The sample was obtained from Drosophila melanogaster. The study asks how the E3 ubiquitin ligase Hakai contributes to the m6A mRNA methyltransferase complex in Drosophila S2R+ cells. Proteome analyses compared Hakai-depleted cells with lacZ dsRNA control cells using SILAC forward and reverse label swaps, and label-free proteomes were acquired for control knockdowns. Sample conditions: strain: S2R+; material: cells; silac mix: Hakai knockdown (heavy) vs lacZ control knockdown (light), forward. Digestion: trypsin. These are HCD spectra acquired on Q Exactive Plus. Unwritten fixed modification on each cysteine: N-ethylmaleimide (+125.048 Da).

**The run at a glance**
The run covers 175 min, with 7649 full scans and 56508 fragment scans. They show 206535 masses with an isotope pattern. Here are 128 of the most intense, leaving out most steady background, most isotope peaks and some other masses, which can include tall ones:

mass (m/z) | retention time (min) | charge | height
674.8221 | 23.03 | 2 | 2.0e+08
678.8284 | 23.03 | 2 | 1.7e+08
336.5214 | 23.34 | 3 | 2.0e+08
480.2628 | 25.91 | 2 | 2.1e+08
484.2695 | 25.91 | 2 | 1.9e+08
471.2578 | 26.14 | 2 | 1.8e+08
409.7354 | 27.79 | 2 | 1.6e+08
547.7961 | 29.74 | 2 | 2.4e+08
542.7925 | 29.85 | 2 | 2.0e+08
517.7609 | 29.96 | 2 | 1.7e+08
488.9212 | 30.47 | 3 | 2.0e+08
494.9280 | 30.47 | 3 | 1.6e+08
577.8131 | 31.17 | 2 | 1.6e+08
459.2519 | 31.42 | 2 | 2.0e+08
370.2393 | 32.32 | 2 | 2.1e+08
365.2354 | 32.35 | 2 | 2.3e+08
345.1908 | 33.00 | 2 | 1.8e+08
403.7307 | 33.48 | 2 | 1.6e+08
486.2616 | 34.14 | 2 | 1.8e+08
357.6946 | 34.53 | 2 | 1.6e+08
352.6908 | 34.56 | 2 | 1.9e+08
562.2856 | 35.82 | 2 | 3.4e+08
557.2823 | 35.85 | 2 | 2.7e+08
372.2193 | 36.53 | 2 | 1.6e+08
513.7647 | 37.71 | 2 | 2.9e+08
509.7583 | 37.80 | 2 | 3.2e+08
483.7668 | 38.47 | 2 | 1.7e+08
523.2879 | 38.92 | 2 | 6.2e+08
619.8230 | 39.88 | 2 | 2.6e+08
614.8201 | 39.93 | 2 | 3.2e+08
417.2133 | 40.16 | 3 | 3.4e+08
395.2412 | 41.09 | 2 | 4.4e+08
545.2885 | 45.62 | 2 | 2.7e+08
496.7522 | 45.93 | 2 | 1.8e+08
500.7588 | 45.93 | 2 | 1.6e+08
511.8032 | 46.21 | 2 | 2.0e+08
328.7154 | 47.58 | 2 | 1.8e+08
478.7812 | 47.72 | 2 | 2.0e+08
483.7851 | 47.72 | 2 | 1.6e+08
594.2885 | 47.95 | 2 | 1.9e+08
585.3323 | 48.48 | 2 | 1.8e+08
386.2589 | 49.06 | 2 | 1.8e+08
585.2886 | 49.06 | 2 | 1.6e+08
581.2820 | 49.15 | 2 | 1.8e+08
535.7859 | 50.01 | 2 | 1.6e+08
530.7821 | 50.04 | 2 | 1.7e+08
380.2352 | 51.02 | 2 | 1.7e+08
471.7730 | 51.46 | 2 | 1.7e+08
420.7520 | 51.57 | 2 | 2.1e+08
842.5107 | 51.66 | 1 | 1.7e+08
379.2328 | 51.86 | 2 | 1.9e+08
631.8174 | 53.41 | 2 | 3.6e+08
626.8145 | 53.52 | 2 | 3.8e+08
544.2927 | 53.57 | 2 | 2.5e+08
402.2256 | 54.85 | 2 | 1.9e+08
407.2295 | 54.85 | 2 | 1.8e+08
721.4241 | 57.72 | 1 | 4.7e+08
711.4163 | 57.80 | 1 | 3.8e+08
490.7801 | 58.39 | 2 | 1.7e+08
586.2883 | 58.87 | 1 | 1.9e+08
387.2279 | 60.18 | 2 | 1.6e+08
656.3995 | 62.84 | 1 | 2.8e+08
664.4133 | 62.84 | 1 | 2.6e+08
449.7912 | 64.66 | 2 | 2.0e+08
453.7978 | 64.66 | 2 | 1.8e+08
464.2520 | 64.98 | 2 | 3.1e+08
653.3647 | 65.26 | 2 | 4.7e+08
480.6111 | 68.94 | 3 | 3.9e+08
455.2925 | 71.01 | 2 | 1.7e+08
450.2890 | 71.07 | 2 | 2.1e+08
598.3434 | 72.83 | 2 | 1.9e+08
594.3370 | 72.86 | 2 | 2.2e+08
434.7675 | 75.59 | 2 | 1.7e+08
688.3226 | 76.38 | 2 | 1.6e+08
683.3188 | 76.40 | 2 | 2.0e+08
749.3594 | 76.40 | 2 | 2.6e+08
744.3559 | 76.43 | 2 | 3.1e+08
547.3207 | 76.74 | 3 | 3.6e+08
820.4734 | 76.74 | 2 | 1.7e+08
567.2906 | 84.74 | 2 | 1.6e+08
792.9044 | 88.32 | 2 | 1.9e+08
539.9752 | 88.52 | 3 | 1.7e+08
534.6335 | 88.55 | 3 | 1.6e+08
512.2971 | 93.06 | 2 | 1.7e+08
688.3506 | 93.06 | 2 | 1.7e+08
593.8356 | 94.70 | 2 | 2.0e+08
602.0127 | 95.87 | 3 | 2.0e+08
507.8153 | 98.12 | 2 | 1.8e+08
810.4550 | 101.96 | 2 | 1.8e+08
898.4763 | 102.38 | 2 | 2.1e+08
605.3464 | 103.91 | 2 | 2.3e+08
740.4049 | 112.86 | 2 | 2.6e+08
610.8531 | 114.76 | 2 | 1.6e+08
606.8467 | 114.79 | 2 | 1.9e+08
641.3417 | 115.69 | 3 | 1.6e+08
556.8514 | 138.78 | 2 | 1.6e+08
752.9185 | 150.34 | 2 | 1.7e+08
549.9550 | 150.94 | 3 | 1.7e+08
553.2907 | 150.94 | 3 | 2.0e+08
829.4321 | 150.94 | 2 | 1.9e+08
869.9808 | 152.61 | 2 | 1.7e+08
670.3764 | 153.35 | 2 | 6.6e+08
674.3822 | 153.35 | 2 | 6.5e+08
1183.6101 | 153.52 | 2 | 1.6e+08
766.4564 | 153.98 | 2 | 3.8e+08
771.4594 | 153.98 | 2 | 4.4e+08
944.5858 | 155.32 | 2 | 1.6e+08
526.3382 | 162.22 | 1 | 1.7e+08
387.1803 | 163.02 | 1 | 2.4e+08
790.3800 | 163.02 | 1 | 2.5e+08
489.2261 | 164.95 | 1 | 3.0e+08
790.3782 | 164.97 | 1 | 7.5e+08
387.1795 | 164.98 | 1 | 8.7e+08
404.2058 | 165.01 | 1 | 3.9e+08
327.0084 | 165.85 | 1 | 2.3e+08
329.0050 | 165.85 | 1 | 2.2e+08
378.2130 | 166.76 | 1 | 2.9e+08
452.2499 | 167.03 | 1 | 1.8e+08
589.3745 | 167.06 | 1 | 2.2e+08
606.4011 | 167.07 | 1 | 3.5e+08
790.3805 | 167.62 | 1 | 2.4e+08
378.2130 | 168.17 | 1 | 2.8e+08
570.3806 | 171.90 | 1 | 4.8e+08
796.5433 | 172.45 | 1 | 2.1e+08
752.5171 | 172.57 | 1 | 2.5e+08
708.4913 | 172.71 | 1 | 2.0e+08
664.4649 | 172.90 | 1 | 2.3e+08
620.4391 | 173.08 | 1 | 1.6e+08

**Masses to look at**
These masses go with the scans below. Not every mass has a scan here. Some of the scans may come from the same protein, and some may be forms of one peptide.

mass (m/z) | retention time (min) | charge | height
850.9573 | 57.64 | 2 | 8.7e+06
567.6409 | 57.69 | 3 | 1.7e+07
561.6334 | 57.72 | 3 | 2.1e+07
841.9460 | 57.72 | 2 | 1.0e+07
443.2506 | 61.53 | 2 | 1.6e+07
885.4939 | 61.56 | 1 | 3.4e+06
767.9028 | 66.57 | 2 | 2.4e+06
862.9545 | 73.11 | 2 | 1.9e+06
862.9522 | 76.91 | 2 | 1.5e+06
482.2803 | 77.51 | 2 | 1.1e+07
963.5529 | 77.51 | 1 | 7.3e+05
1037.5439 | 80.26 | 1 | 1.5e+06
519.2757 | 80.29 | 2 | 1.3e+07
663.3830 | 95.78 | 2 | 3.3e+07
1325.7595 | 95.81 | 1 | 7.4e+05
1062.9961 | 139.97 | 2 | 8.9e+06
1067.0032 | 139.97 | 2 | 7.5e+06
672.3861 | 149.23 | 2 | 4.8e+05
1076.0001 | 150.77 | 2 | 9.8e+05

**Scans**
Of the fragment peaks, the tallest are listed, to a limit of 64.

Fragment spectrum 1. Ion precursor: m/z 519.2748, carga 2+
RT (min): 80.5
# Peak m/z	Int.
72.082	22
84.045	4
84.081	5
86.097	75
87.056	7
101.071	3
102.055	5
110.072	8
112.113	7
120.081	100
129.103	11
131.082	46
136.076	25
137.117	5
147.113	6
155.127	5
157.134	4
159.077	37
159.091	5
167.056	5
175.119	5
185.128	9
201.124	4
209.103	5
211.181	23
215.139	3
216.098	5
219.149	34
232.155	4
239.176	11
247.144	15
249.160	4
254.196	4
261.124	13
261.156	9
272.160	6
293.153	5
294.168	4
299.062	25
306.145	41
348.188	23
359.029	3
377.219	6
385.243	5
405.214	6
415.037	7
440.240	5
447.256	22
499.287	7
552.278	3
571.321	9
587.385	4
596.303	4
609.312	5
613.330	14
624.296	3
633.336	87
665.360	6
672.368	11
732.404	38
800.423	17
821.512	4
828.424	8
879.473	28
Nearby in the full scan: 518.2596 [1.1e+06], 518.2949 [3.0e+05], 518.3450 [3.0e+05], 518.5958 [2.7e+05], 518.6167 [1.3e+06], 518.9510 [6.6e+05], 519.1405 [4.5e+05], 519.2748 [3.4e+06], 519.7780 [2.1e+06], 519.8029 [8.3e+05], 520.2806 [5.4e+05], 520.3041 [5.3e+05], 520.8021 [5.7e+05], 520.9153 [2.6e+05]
Best match: SAFVWVSGGK, confident
Protein: alpha-glucosidase (CD98hc, A0A0B4KGE4)
Peaks accounted for: immonium F = 120.081; y6 = 633.336; a2 = 131.082; b3 = 306.145; y7 = 732.404; b2 = 159.077; int(FV-28) = 219.149; y8 = 879.473; y4 = 348.188; immonium V = 72.082; y5 = 447.256; int(FV) = 247.144; y1-18 = 129.103; y3 = 261.156; b4 = 405.214; a4 = 377.219; y1 = 147.113; y8^2 = 440.240; immonium W = 159.091; immonium K-17 = 84.081

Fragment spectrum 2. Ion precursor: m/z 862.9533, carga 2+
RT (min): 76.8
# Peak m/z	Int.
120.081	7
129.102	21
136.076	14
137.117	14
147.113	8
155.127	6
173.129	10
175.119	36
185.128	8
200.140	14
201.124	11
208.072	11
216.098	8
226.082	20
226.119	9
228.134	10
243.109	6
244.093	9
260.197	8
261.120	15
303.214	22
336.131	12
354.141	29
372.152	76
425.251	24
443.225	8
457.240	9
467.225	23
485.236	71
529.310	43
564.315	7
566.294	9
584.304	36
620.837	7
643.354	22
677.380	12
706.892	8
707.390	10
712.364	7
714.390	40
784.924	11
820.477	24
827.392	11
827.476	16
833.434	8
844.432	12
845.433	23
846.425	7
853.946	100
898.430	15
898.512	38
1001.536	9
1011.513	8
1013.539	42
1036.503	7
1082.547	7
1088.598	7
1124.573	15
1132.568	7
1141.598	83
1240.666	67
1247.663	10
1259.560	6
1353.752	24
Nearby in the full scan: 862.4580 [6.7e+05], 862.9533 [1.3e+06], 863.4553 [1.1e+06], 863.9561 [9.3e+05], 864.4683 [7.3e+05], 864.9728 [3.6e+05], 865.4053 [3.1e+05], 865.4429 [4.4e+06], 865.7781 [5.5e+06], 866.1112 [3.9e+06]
Best match: [+42.0106]-NSQLVQDAIANPEKR, fairly confident
Protein: alpha-glucosidase (CD98hc, A0A0B4KGE4)
Peaks accounted for: precursor-18^2 = 853.946; y10 = 1141.598; b3 = 372.152; b4 = 485.236; y11 = 1240.666; y4 = 529.310; y9 = 1013.539; y6 = 714.390; y8 = 898.512; b5 = 584.304; y1 = 175.119; b3-18 = 354.141; y12 = 1353.752; b4-18 = 467.225; y5 = 643.354; y2 = 303.214; b2-18 = 226.082; y7 = 827.476; y10-17 = 1124.573; b8 = 898.430; int(VQ-28) = 200.140; y12^2 = 677.380; b7 = 827.392; y14^2 = 784.924; int(VQ) = 228.134; a4 = 457.240; b5-18 = 566.294; b2 = 244.093; a2 = 216.098; int(AI) = 185.128; b9 = 1011.513; b10 = 1082.547; y11^2 = 620.837; b6 = 712.364

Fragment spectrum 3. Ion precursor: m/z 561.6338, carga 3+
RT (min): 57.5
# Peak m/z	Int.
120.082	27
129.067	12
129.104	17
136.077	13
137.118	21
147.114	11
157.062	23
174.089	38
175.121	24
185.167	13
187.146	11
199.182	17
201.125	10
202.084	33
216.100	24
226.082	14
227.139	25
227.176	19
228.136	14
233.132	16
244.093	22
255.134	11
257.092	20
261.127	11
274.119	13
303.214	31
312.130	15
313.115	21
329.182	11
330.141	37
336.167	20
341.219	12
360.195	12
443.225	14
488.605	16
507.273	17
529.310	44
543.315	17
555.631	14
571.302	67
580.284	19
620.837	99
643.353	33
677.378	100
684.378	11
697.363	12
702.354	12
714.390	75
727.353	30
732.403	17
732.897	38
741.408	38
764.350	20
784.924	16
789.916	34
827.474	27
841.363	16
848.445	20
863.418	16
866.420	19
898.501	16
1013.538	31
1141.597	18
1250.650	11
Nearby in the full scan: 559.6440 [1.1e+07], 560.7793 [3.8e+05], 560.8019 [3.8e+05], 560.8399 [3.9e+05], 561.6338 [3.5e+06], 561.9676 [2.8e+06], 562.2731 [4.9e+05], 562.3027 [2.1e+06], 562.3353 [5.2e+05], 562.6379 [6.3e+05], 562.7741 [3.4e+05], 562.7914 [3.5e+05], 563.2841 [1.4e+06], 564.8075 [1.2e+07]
Compared with scan 2, this peptide measures about 42.01 Da lighter. Recurring here: scan 2's y5, y6, y7, y9, y10, y11^2, y12^2 and y14^2. Shifted by that mass: that scan's b2 to 202.084, b3 to 330.141, b4 to 443.225.
Best match: NSQLVQDAIANPEKR, confident
Protein: alpha-glucosidase (CD98hc, A0A0B4KGE4)
Peaks accounted for: y12^2 = 677.378; y11^2 = 620.837; y6 = 714.390; y10^2 = 571.302; y4 = 529.310; a2 = 174.089; y13-17^2 = 732.897; y13^2 = 741.408; b3 = 330.141; y5 = 643.353; b2 = 202.084; y2 = 303.214; y9 = 1013.538; y7 = 827.474; int(SQ) = 216.100; y1 = 175.121; int(QD) = 244.093; b3-17 = 313.115; y10 = 1141.597; y13-18^2 = 732.403; y9^2 = 507.273; y14^2 = 784.924; b3-18 = 312.130; b4 = 443.225; int(VQ) = 228.136; precursor-18^3 = 555.631; int(QLV) = 341.219; y6-17 = 697.363; int(SQL) = 329.182

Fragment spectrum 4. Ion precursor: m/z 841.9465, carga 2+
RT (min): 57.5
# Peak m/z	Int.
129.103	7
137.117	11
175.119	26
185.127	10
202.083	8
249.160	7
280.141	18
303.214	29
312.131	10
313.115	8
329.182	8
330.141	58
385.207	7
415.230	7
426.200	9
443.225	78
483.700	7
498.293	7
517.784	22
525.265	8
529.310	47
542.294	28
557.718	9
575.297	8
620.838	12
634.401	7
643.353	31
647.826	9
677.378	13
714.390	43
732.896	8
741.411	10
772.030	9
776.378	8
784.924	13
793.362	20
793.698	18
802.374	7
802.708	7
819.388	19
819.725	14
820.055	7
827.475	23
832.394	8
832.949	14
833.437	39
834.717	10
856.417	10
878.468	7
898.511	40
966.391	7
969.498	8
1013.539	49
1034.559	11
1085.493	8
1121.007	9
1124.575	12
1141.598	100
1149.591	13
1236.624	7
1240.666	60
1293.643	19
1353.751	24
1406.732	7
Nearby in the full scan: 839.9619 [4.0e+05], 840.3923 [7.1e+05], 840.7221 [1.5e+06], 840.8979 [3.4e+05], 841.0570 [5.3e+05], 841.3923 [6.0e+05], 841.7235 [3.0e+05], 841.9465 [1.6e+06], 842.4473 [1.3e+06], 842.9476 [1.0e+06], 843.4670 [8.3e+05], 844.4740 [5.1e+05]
The same neutral mass as scan 3, at another charge and at about the same time. Recurring here: scan 3's y6, y7, y9, y10, y11^2, y12^2, y13^2 and y14^2.
Best match: NSQLVQDAIANPEKR, confident
Protein: alpha-glucosidase (CD98hc, A0A0B4KGE4)
Peaks accounted for: y10 = 1141.598; b4 = 443.225; y11 = 1240.666; b3 = 330.141; y9 = 1013.539; y4 = 529.310; y6 = 714.390; y8 = 898.511; precursor-17^2 = 833.437; y5 = 643.353; y2 = 303.214; b5 = 542.294; y1 = 175.119; y12 = 1353.751; y7 = 827.475; y12^2 = 677.378; y14^2 = 784.924; y10-17 = 1124.575; y11^2 = 620.838; y13^2 = 741.411; b8 = 856.417; int(AI) = 185.127; b3-18 = 312.131; b4-17 = 426.200; b9 = 969.498; int(SQL) = 329.182; b3-17 = 313.115; y13-17^2 = 732.896; b5-17 = 525.265; b2 = 202.083; y3-17 = 415.230

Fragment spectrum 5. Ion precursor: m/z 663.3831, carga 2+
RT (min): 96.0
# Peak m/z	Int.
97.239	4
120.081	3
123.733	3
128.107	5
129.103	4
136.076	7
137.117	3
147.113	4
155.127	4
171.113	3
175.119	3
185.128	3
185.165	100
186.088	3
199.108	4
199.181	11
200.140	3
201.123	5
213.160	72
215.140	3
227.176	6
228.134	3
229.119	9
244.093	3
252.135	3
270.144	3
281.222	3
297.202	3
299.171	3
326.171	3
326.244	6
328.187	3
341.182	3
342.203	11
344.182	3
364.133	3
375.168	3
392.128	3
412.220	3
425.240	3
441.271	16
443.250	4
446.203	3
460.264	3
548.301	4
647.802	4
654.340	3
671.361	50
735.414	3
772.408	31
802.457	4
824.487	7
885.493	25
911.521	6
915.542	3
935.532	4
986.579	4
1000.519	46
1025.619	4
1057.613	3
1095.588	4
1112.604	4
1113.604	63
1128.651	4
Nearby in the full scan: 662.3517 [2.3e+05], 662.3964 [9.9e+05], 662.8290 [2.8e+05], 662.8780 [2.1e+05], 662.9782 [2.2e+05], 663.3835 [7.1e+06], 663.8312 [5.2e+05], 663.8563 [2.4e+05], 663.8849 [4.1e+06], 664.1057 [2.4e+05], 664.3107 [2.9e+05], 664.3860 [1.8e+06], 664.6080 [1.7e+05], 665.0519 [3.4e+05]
Best match: VILDLTPNYAAK[+8.0142], confident
Protein: alpha-glucosidase (CD98hc, A0A0B4KGE4)
Peaks accounted for: a2 = 185.165; b2 = 213.160; y10 = 1113.604; y6 = 671.361; y9 = 1000.519; y7 = 772.408; y8 = 885.493; b4 = 441.271; int(IL-28) = 199.181; int(ILD) = 342.203; int(LD) = 229.119; immonium Y = 136.076; b3 = 326.244; int(IL) = 227.176; int(LD-28) = 201.123; y8^2 = 443.250; y10-18^2 = 548.301; y10-18 = 1095.588; int(TP) = 199.108; y1 = 155.127; y1-18 = 137.117; int(LT) = 215.140; int(TP-28) = 171.113; y4 = 460.264; y6-17 = 654.340; int(PNY) = 375.168; int(PNYA) = 446.203; y3 = 297.202

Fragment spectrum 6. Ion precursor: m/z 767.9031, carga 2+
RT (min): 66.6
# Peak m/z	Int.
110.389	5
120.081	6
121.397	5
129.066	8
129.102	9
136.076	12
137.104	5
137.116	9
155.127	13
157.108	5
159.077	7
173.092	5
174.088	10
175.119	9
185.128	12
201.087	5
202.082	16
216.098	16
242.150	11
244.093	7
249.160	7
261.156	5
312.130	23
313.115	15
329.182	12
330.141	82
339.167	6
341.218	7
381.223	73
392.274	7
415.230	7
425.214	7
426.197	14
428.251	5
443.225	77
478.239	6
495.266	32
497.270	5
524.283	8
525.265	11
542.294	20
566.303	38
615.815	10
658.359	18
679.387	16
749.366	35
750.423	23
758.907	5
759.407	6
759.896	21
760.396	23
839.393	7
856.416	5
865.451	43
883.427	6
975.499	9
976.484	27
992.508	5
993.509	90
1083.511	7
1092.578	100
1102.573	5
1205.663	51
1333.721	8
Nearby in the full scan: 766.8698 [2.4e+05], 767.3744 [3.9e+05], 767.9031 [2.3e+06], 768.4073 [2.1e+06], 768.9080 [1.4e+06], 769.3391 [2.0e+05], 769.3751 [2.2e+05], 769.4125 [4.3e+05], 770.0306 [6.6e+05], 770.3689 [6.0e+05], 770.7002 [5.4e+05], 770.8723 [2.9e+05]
Against scan 4, the neutral mass is about 148.09 Da lighter. Recurring here: scan 4's b2, b3, b4, b5 and b8. Moved by the same mass: that scan's y2 to 155.127 (y1 here), y4 to 381.223 (y3 here), y5 to 495.266 (y4 here), y6 to 566.303 (y5 here), y7 to 679.387 (y6 here).
Best match: NSQLVQDAIANPEK[+8.0142], confident
Protein: alpha-glucosidase (CD98hc, A0A0B4KGE4)
Peaks accounted for: y10 = 1092.578; y9 = 993.509; b3 = 330.141; b4 = 443.225; y3 = 381.223; y11 = 1205.663; y8 = 865.451; y5 = 566.303; y4 = 495.266; y9-17 = 976.484; y7 = 750.423; b3-18 = 312.130; b5 = 542.294; y12-18^2 = 658.359; y6 = 679.387; b2 = 202.082; int(SQ) = 216.098; b3-17 = 313.115; b4-17 = 426.197; y1 = 155.127; int(SQL) = 329.182; int(AI) = 185.128; int(QL) = 242.150; b5-17 = 525.265; a2 = 174.088; y9-18 = 975.499; y1-18 = 137.116; b5-18 = 524.283; y12 = 1333.721; b4-18 = 425.214; a4 = 415.230; b8-17 = 839.393; int(QLV) = 341.218; int(QD) = 244.093; y4-17 = 478.239; b8 = 856.416; int(SQLV) = 428.251

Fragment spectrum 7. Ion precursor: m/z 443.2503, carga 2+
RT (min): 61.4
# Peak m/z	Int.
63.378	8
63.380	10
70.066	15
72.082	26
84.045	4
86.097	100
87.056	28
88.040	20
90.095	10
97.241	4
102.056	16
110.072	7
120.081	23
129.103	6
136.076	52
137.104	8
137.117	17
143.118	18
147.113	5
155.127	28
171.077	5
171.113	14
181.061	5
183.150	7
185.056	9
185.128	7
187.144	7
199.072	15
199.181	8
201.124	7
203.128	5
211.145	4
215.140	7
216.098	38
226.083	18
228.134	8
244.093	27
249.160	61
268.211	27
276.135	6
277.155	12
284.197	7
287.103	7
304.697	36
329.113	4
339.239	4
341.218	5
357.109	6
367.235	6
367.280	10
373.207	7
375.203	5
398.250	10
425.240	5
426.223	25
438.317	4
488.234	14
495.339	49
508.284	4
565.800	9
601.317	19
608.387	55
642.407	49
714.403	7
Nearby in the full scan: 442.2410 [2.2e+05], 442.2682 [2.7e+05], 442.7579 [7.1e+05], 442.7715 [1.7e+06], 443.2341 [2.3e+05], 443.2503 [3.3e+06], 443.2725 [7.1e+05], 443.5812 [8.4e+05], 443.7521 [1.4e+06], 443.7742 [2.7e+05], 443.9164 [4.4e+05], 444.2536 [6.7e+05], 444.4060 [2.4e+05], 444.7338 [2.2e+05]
Best match: NEFGAVLK[+8.0142], confident
Protein: alpha-glucosidase (CD98hc, A0A0B4KGE4)
Peaks accounted for: immonium L/I = 86.097; y5 = 495.339; y6 = 642.407; a2 = 216.098; y1 = 155.127; a1 = 87.056; y2 = 268.211; b2 = 244.093; immonium V = 72.082; immonium F = 120.081; int(AV-28) = 143.118; b2-18 = 226.083; y1-18 = 137.117; immonium E = 102.056; int(AV) = 171.113; y3 = 367.280; int(GAV) = 228.134; int(AVL) = 284.197; int(FGA) = 276.135; int(FGAV) = 375.203; int(GAVL) = 341.218; immonium E-18 = 84.045; y4 = 438.317

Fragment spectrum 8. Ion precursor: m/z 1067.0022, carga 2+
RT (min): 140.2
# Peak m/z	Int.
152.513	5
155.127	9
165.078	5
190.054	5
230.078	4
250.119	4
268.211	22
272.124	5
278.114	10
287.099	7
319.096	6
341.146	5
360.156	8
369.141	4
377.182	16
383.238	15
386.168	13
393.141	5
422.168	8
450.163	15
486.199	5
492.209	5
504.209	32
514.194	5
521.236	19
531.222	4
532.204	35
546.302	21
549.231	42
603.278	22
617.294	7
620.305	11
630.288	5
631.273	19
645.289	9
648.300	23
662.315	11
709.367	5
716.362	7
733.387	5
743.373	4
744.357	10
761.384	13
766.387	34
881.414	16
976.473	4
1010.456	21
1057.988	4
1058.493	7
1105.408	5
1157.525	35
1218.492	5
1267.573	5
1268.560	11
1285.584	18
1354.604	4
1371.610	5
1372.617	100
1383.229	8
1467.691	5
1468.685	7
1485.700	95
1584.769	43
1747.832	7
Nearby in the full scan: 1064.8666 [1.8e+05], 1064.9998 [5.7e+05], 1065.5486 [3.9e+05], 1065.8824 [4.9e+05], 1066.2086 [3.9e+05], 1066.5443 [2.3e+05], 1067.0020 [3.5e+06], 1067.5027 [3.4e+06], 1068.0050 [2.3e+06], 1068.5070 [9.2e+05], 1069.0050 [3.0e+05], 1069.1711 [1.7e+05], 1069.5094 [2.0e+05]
Best match: VGDNYVLSQFEDGYYDLK[+8.0142], confident
Protein: alpha-glucosidase (CD98hc, A0A0B4KGE4)
Peaks accounted for: y11 = 1372.617; y12 = 1485.700; y13 = 1584.769; b5 = 549.231; y9 = 1157.525; b5-17 = 532.204; y6 = 766.387; b6 = 648.300; y2 = 268.211; y4 = 546.302; y8 = 1010.456; b6-17 = 631.273; a5 = 521.236; y10 = 1285.584; int(NYV) = 377.182; y7 = 881.414; y3 = 383.238; int(GDNY) = 450.163; b7 = 761.384; b4 = 386.168; y10-17 = 1268.560; a6 = 620.305; b7-17 = 744.357; int(NY) = 278.114; y1 = 155.127; y12-17 = 1468.685; int(GDN) = 287.099; y14 = 1747.832; precursor-17^2 = 1058.493; a7 = 733.387; int(DNYV) = 492.209; y12-18 = 1467.691; int(DNY) = 393.141; y5 = 709.367; y10-18 = 1267.573; b6-18 = 630.288; b3 = 272.124; b5-18 = 531.222; b4-17 = 369.141; precursor-18^2 = 1057.988; int(DN) = 230.078; b9 = 976.473; b7-18 = 743.373; int(NY-28) = 250.119; y11-18 = 1354.604

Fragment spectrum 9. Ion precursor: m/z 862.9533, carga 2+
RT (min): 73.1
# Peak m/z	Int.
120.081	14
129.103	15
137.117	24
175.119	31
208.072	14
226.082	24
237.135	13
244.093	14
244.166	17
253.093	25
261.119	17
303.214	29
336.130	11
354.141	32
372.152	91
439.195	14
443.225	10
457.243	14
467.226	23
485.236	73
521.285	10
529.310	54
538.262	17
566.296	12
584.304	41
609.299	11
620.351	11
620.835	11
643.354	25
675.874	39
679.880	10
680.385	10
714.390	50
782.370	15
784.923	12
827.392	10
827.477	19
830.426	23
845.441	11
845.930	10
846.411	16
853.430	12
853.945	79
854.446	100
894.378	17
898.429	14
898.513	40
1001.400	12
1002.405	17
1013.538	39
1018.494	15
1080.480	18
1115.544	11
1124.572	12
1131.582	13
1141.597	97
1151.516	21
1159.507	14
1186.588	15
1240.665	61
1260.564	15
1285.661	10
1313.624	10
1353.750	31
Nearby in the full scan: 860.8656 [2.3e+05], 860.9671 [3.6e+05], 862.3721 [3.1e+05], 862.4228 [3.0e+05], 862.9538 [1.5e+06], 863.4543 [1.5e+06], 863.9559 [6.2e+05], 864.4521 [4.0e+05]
The same precursor as scan 2, but 4 min earlier. Shared peaks include that scan's y7, y8, y9, y10, y11, y11^2, y12 and y14^2.
Best match: [+42.0106]-NSQLVQDAIANPEKR, fairly confident
Protein: alpha-glucosidase (CD98hc, A0A0B4KGE4)
Peaks accounted for: precursor-17^2 = 854.446; y10 = 1141.597; b3 = 372.152; precursor-18^2 = 853.945; b4 = 485.236; y11 = 1240.665; y4 = 529.310; y6 = 714.390; b5 = 584.304; y8 = 898.513; y9 = 1013.538; b3-18 = 354.141; y1 = 175.119; y12 = 1353.750; y2 = 303.214; y5 = 643.354; b2-18 = 226.082; b4-18 = 467.226; y7 = 827.477; a4 = 457.243; b2 = 244.093; b8 = 898.429; y10-17 = 1124.572; y14^2 = 784.923; b5-18 = 566.296; y11^2 = 620.835; b7 = 827.392

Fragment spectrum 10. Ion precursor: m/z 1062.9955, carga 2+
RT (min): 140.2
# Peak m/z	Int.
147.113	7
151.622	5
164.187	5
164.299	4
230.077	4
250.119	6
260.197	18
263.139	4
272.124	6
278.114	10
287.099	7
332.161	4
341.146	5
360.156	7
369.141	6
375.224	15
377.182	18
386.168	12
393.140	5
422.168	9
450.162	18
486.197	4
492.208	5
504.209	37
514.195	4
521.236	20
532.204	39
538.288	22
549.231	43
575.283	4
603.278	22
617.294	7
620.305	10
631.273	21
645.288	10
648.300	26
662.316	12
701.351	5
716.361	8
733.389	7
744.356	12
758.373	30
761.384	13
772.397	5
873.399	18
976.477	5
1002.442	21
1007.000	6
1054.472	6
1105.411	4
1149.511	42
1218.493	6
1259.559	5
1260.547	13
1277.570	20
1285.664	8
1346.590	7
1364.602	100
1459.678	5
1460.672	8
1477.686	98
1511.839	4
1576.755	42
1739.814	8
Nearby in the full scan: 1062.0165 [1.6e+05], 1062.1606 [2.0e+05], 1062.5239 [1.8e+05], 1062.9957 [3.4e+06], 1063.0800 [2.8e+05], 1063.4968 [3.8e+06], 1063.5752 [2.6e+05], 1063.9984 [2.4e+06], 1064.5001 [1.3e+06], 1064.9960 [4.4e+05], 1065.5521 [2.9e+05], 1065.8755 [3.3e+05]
Against scan 8, this peptide measures about 8.01 Da lighter. The peaks in common include scan 8's b3, b4, b5, b6, b7 and b9. Moved by the same mass: scan 8's y1 to 147.113, y2 to 260.197, y3 to 375.224, y4 to 538.288, y5 to 701.351.
Best match: VGDNYVLSQFEDGYYDLK, confident
Protein: alpha-glucosidase (CD98hc, A0A0B4KGE4)
Peaks accounted for: y11 = 1364.602; y12 = 1477.686; b5 = 549.231; y13 = 1576.755; y9 = 1149.511; b5-17 = 532.204; y6 = 758.373; b6 = 648.300; y4 = 538.288; y8 = 1002.442; b6-17 = 631.273; y10 = 1277.570; a5 = 521.236; int(NYV) = 377.182; y2 = 260.197; int(GDNY) = 450.162; y7 = 873.399; y3 = 375.224; b7 = 761.384; y10-17 = 1260.547; b4 = 386.168; b7-17 = 744.356; a6 = 620.305; int(NY) = 278.114; y12-17 = 1460.672; y14 = 1739.814; a7 = 733.389; int(GDN) = 287.099; y1 = 147.113; y11-18 = 1346.590; precursor-17^2 = 1054.472; b4-17 = 369.141; b3 = 272.124; int(NY-28) = 250.119; y10-18 = 1259.559; y12-18 = 1459.678; y5 = 701.351; b9 = 976.477; int(DNY) = 393.140; int(DNYV) = 492.208; int(DN) = 230.077; int(YV) = 263.139

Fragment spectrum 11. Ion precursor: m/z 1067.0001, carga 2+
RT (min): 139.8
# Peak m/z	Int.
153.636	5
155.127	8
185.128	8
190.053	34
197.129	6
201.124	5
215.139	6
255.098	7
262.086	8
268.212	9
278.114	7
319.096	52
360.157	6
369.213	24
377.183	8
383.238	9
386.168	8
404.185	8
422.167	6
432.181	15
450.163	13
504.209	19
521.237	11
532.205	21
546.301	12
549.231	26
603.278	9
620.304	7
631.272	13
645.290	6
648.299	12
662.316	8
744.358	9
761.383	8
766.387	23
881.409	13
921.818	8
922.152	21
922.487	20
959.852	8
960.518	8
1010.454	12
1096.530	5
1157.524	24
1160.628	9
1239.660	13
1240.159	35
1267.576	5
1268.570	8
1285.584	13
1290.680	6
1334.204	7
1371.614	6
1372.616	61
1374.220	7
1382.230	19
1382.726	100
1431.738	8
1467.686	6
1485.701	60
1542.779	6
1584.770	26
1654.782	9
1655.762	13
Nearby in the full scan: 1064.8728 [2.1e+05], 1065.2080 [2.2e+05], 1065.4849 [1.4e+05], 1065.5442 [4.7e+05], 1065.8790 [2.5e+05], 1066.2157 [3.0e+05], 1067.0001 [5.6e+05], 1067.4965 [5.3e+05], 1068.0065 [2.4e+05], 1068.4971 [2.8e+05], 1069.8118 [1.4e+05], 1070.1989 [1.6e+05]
The same precursor as scan 8 and at about the same time. Recurring here: that scan's y6, y7, y8, y9, y10, y11, y12 and y13.
Best match: VGDNYVLSQFEDGYYDLK[+8.0142], confident
Protein: alpha-glucosidase (CD98hc, A0A0B4KGE4)
Peaks accounted for: y11 = 1372.616; y12 = 1485.701; y13 = 1584.770; b5 = 549.231; y9 = 1157.524; y6 = 766.387; b5-17 = 532.205; y10 = 1285.584; int(GDNY) = 450.163; y7 = 881.409; b6-17 = 631.272; y4 = 546.301; b6 = 648.299; y8 = 1010.454; a5 = 521.237; y2 = 268.212; b7-17 = 744.358; y3 = 383.238; b7 = 761.383; int(NYV) = 377.183; b4 = 386.168; y1 = 155.127; y10-18+i = 1268.570; a6 = 620.304; y12-18 = 1467.686; y10-18 = 1267.576

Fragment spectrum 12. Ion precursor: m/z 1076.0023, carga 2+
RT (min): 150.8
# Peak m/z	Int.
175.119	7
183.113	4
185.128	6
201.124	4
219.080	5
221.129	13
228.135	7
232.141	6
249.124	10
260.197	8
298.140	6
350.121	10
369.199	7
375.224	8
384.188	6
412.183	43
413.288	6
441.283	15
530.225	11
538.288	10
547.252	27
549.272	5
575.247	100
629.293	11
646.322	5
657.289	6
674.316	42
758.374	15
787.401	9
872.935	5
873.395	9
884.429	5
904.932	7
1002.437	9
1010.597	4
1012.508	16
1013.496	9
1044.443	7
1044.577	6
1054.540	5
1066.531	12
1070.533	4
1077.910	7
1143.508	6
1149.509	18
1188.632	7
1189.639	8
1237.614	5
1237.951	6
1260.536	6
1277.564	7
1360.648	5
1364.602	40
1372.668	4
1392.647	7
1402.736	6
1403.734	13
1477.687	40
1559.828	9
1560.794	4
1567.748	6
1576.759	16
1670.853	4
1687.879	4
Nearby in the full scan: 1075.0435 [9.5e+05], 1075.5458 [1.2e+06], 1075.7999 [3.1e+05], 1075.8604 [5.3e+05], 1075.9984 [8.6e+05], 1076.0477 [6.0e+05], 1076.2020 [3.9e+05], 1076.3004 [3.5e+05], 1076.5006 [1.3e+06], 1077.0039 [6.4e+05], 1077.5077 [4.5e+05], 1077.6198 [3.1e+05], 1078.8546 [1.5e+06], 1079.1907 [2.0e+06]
Relative to scan 10, this peptide measures about 26.01 Da heavier. Recurring here: that scan's y6, y7, y8, y9, y10, y11, y12 and y13. Shifted by that mass: scan 10's b3 to 298.140, b4 to 412.183, b5 to 575.247, b6 to 674.316, b7 to 787.401.
Best match: [+26.0157]-VGDNYVLSQFEDGYYDLK, fairly confident
Protein: alpha-glucosidase (CD98hc, A0A0B4KGE4)
Peaks accounted for: b5 = 575.247; b4 = 412.183; b6 = 674.316; y11 = 1364.602; y12 = 1477.687; a5 = 547.252; y9 = 1149.509; y13 = 1576.759; y6 = 758.374; y4 = 538.288; y7 = 873.395; y8 = 1002.437; b7 = 787.401; y2 = 260.197; y3 = 375.224; y10 = 1277.564; a4 = 384.188; y10-17 = 1260.536; b3 = 298.140; b6-17 = 657.289; a6 = 646.322; int(LS) = 201.124; b2 = 183.113

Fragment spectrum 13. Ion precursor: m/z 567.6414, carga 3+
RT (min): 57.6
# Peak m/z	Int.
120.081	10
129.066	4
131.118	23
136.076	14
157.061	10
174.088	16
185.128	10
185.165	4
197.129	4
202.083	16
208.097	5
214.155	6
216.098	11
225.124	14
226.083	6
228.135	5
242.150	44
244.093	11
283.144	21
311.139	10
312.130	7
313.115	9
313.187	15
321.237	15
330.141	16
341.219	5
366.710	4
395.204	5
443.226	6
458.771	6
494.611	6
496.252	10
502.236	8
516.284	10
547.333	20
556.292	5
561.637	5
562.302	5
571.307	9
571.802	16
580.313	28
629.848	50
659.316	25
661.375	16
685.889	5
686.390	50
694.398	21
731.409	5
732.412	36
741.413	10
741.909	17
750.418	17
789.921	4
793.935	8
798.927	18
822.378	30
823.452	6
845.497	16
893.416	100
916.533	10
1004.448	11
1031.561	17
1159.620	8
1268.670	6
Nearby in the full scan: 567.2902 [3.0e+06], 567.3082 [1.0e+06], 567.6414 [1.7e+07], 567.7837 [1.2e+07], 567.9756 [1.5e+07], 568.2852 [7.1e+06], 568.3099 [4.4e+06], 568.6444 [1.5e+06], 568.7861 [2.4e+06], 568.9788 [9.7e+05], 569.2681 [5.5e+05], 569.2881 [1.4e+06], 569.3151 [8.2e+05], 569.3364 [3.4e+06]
Against scan 3, the neutral mass is about 18.02 Da heavier. Recurring here: that scan's b2, b3 and b4. Moved by the same mass: that scan's y2 to 321.237, y4 to 547.333, y5 to 661.375, y6 to 732.412, y7 to 845.497.
Best match: NSQLVQDAIANPEK[+8.0142]R[+10.0083], confident
Protein: alpha-glucosidase (CD98hc, A0A0B4KGE4)
Peaks accounted for: y12^2 = 686.390; y11^2 = 629.848; int(QL) = 242.150; y6 = 732.412; y10^2 = 580.313; y4 = 547.333; y13-17^2 = 741.909; y13^2 = 750.418; y9 = 1031.561; b3 = 330.141; y10-17^2 = 571.802; a2 = 174.088; b2 = 202.083; y7 = 845.497; y5 = 661.375; y2 = 321.237; int(SQ) = 216.098; int(QD) = 244.093; y13-18^2 = 741.413; y8 = 916.533; y1 = 185.128; y9^2 = 516.284; b3-17 = 313.115; y10-18^2 = 571.307; y10 = 1159.620; y14^2 = 793.935; b3-18 = 312.130; y8^2 = 458.771; b4 = 443.226; int(QL-28) = 214.155; precursor-18^3 = 561.637; int(VQ) = 228.135; int(QLV) = 341.219; y6^2 = 366.710

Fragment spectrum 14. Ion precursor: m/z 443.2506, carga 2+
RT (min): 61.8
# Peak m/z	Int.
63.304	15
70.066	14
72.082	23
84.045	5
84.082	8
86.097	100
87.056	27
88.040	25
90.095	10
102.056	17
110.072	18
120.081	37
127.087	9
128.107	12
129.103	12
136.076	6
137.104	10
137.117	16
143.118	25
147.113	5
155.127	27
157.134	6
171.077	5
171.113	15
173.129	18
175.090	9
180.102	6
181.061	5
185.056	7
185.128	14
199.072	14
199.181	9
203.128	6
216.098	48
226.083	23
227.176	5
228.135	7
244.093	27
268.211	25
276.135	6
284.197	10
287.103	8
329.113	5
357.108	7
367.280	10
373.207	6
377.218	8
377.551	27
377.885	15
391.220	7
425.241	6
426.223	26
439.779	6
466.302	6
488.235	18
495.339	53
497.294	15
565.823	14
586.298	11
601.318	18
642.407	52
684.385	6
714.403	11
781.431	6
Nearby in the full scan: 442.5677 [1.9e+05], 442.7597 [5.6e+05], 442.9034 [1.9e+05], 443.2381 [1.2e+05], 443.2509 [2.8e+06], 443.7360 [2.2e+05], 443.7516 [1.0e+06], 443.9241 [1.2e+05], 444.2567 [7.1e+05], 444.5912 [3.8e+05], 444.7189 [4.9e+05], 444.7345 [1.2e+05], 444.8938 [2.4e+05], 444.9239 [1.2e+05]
The same precursor as scan 7 and at about the same time. Recurring here: scan 7's b2, y1, y2, y3, y5 and y6.
Best match: NEFGAVLK[+8.0142], confident
Protein: alpha-glucosidase (CD98hc, A0A0B4KGE4)
Peaks accounted for: immonium L/I = 86.097; y5 = 495.339; y6 = 642.407; a2 = 216.098; immonium F = 120.081; b2 = 244.093; a1 = 87.056; y1 = 155.127; int(AV-28) = 143.118; y2 = 268.211; immonium V = 72.082; b2-18 = 226.083; immonium E = 102.056; y1-18 = 137.117; int(AV) = 171.113; y3 = 367.280; int(AVL) = 284.197; int(GAV) = 228.135; int(FGA) = 276.135; immonium E-18 = 84.045

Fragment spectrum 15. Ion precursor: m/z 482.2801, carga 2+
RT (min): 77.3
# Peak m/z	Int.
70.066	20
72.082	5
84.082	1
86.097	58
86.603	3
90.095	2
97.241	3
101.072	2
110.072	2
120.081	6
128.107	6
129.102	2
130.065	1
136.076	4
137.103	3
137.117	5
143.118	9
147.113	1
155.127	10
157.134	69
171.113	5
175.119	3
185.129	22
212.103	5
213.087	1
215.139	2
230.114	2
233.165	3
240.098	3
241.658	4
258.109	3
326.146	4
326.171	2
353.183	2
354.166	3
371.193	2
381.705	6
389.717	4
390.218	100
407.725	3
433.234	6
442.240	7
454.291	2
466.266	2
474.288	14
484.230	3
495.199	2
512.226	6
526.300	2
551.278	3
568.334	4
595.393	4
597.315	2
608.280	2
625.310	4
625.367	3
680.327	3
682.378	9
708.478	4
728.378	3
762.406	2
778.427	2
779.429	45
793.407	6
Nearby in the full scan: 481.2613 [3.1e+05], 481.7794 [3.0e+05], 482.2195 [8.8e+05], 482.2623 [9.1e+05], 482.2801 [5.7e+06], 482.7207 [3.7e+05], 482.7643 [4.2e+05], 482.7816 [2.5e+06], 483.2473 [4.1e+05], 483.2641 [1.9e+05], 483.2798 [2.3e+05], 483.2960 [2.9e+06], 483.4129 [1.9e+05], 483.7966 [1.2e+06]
Best match: ALPNNWLK[+8.0142], confident
Protein: alpha-glucosidase (CD98hc, A0A0B4KGE4)
Peaks accounted for: y6^2 = 390.218; a2 = 157.134; immonium L/I = 86.097; y6 = 779.429; b2 = 185.129; immonium P = 70.066; y1 = 155.127; y5 = 682.378; int(PNNW) = 512.226; y6-17^2 = 381.705; y1-18 = 137.117; int(PN) = 212.103; int(PNN) = 326.146; int(PNNWL) = 625.310; y4 = 568.334; y3 = 454.291; y6-17 = 762.406

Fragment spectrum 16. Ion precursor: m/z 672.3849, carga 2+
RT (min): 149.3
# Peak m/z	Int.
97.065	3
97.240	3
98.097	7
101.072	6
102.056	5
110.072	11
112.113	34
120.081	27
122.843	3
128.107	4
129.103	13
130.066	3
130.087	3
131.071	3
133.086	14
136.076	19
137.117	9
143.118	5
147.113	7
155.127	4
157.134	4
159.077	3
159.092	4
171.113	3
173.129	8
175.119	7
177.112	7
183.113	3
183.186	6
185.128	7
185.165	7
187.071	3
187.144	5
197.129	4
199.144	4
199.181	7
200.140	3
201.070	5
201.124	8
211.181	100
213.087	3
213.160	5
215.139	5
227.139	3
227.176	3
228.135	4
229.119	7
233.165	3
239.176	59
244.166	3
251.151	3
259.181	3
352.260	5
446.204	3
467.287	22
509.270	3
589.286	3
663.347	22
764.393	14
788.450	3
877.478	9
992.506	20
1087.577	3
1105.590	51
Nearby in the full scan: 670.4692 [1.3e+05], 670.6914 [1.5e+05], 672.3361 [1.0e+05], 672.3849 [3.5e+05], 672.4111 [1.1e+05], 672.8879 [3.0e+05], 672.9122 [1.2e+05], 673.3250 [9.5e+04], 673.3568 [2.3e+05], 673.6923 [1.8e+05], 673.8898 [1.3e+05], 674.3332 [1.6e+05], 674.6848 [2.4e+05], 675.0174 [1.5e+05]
Best match: [+26.0157]-VILDLTPNYAAK, leaning
Protein: alpha-glucosidase (CD98hc, A0A0B4KGE4), if the peptide is right
Peaks accounted for: a2 = 211.181; b2 = 239.176; y10 = 1105.590; y6 = 663.347; b4 = 467.287; y9 = 992.506; immonium Y = 136.076; y7 = 764.393; y1-18 = 129.103; y8 = 877.478; y2-17 = 201.124; int(LD) = 229.119; y1 = 147.113; a1 = 98.097; int(IL-28) = 199.181; b3 = 352.260; int(LT-28) = 187.144; int(LT) = 215.139; int(LT-18) = 197.129; y1-17 = 130.087; int(IL) = 227.176; y10-18 = 1087.577; y2-18 = 200.140; int(PNYA) = 446.204

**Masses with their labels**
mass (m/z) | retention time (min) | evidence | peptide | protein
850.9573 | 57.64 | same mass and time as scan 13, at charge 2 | NSQLVQDAIANPEK[+8.0142]R[+10.0083] | CD98hc
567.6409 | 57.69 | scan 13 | NSQLVQDAIANPEK[+8.0142]R[+10.0083] | CD98hc
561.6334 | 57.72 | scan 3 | NSQLVQDAIANPEKR | CD98hc
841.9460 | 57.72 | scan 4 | NSQLVQDAIANPEKR | CD98hc
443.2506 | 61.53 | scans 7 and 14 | NEFGAVLK[+8.0142] | CD98hc
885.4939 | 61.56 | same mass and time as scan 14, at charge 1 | NEFGAVLK[+8.0142] | CD98hc
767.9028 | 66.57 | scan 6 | NSQLVQDAIANPEK[+8.0142] | CD98hc
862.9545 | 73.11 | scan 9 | [+42.0106]-NSQLVQDAIANPEKR | CD98hc
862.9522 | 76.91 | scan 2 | [+42.0106]-NSQLVQDAIANPEKR | CD98hc
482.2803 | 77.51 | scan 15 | ALPNNWLK[+8.0142] | CD98hc
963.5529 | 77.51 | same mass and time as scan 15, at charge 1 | ALPNNWLK[+8.0142] | CD98hc
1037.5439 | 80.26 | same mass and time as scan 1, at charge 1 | SAFVWVSGGK | CD98hc
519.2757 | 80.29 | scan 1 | SAFVWVSGGK | CD98hc
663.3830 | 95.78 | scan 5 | VILDLTPNYAAK[+8.0142] | CD98hc
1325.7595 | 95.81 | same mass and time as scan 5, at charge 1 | VILDLTPNYAAK[+8.0142] | CD98hc
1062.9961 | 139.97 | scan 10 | VGDNYVLSQFEDGYYDLK | CD98hc
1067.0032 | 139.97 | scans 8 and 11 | VGDNYVLSQFEDGYYDLK[+8.0142] | CD98hc
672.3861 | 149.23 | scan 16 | [+26.0157]-VILDLTPNYAAK (uncertain) | CD98hc, if the peptide is right
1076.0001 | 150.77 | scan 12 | [+26.0157]-VGDNYVLSQFEDGYYDLK | CD98hc

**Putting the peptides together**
- Scans 1, 2, 3, 4, 5, 6, 7, 8, 9, 10, 11, 12, 13, 14 and 15: 7 peptides of alpha-glucosidase (CD98hc, A0A0B4KGE4). These scans cover residues 247-291, 302-319 and 327-334 of its 629 residues. Scan 16 may belong here too.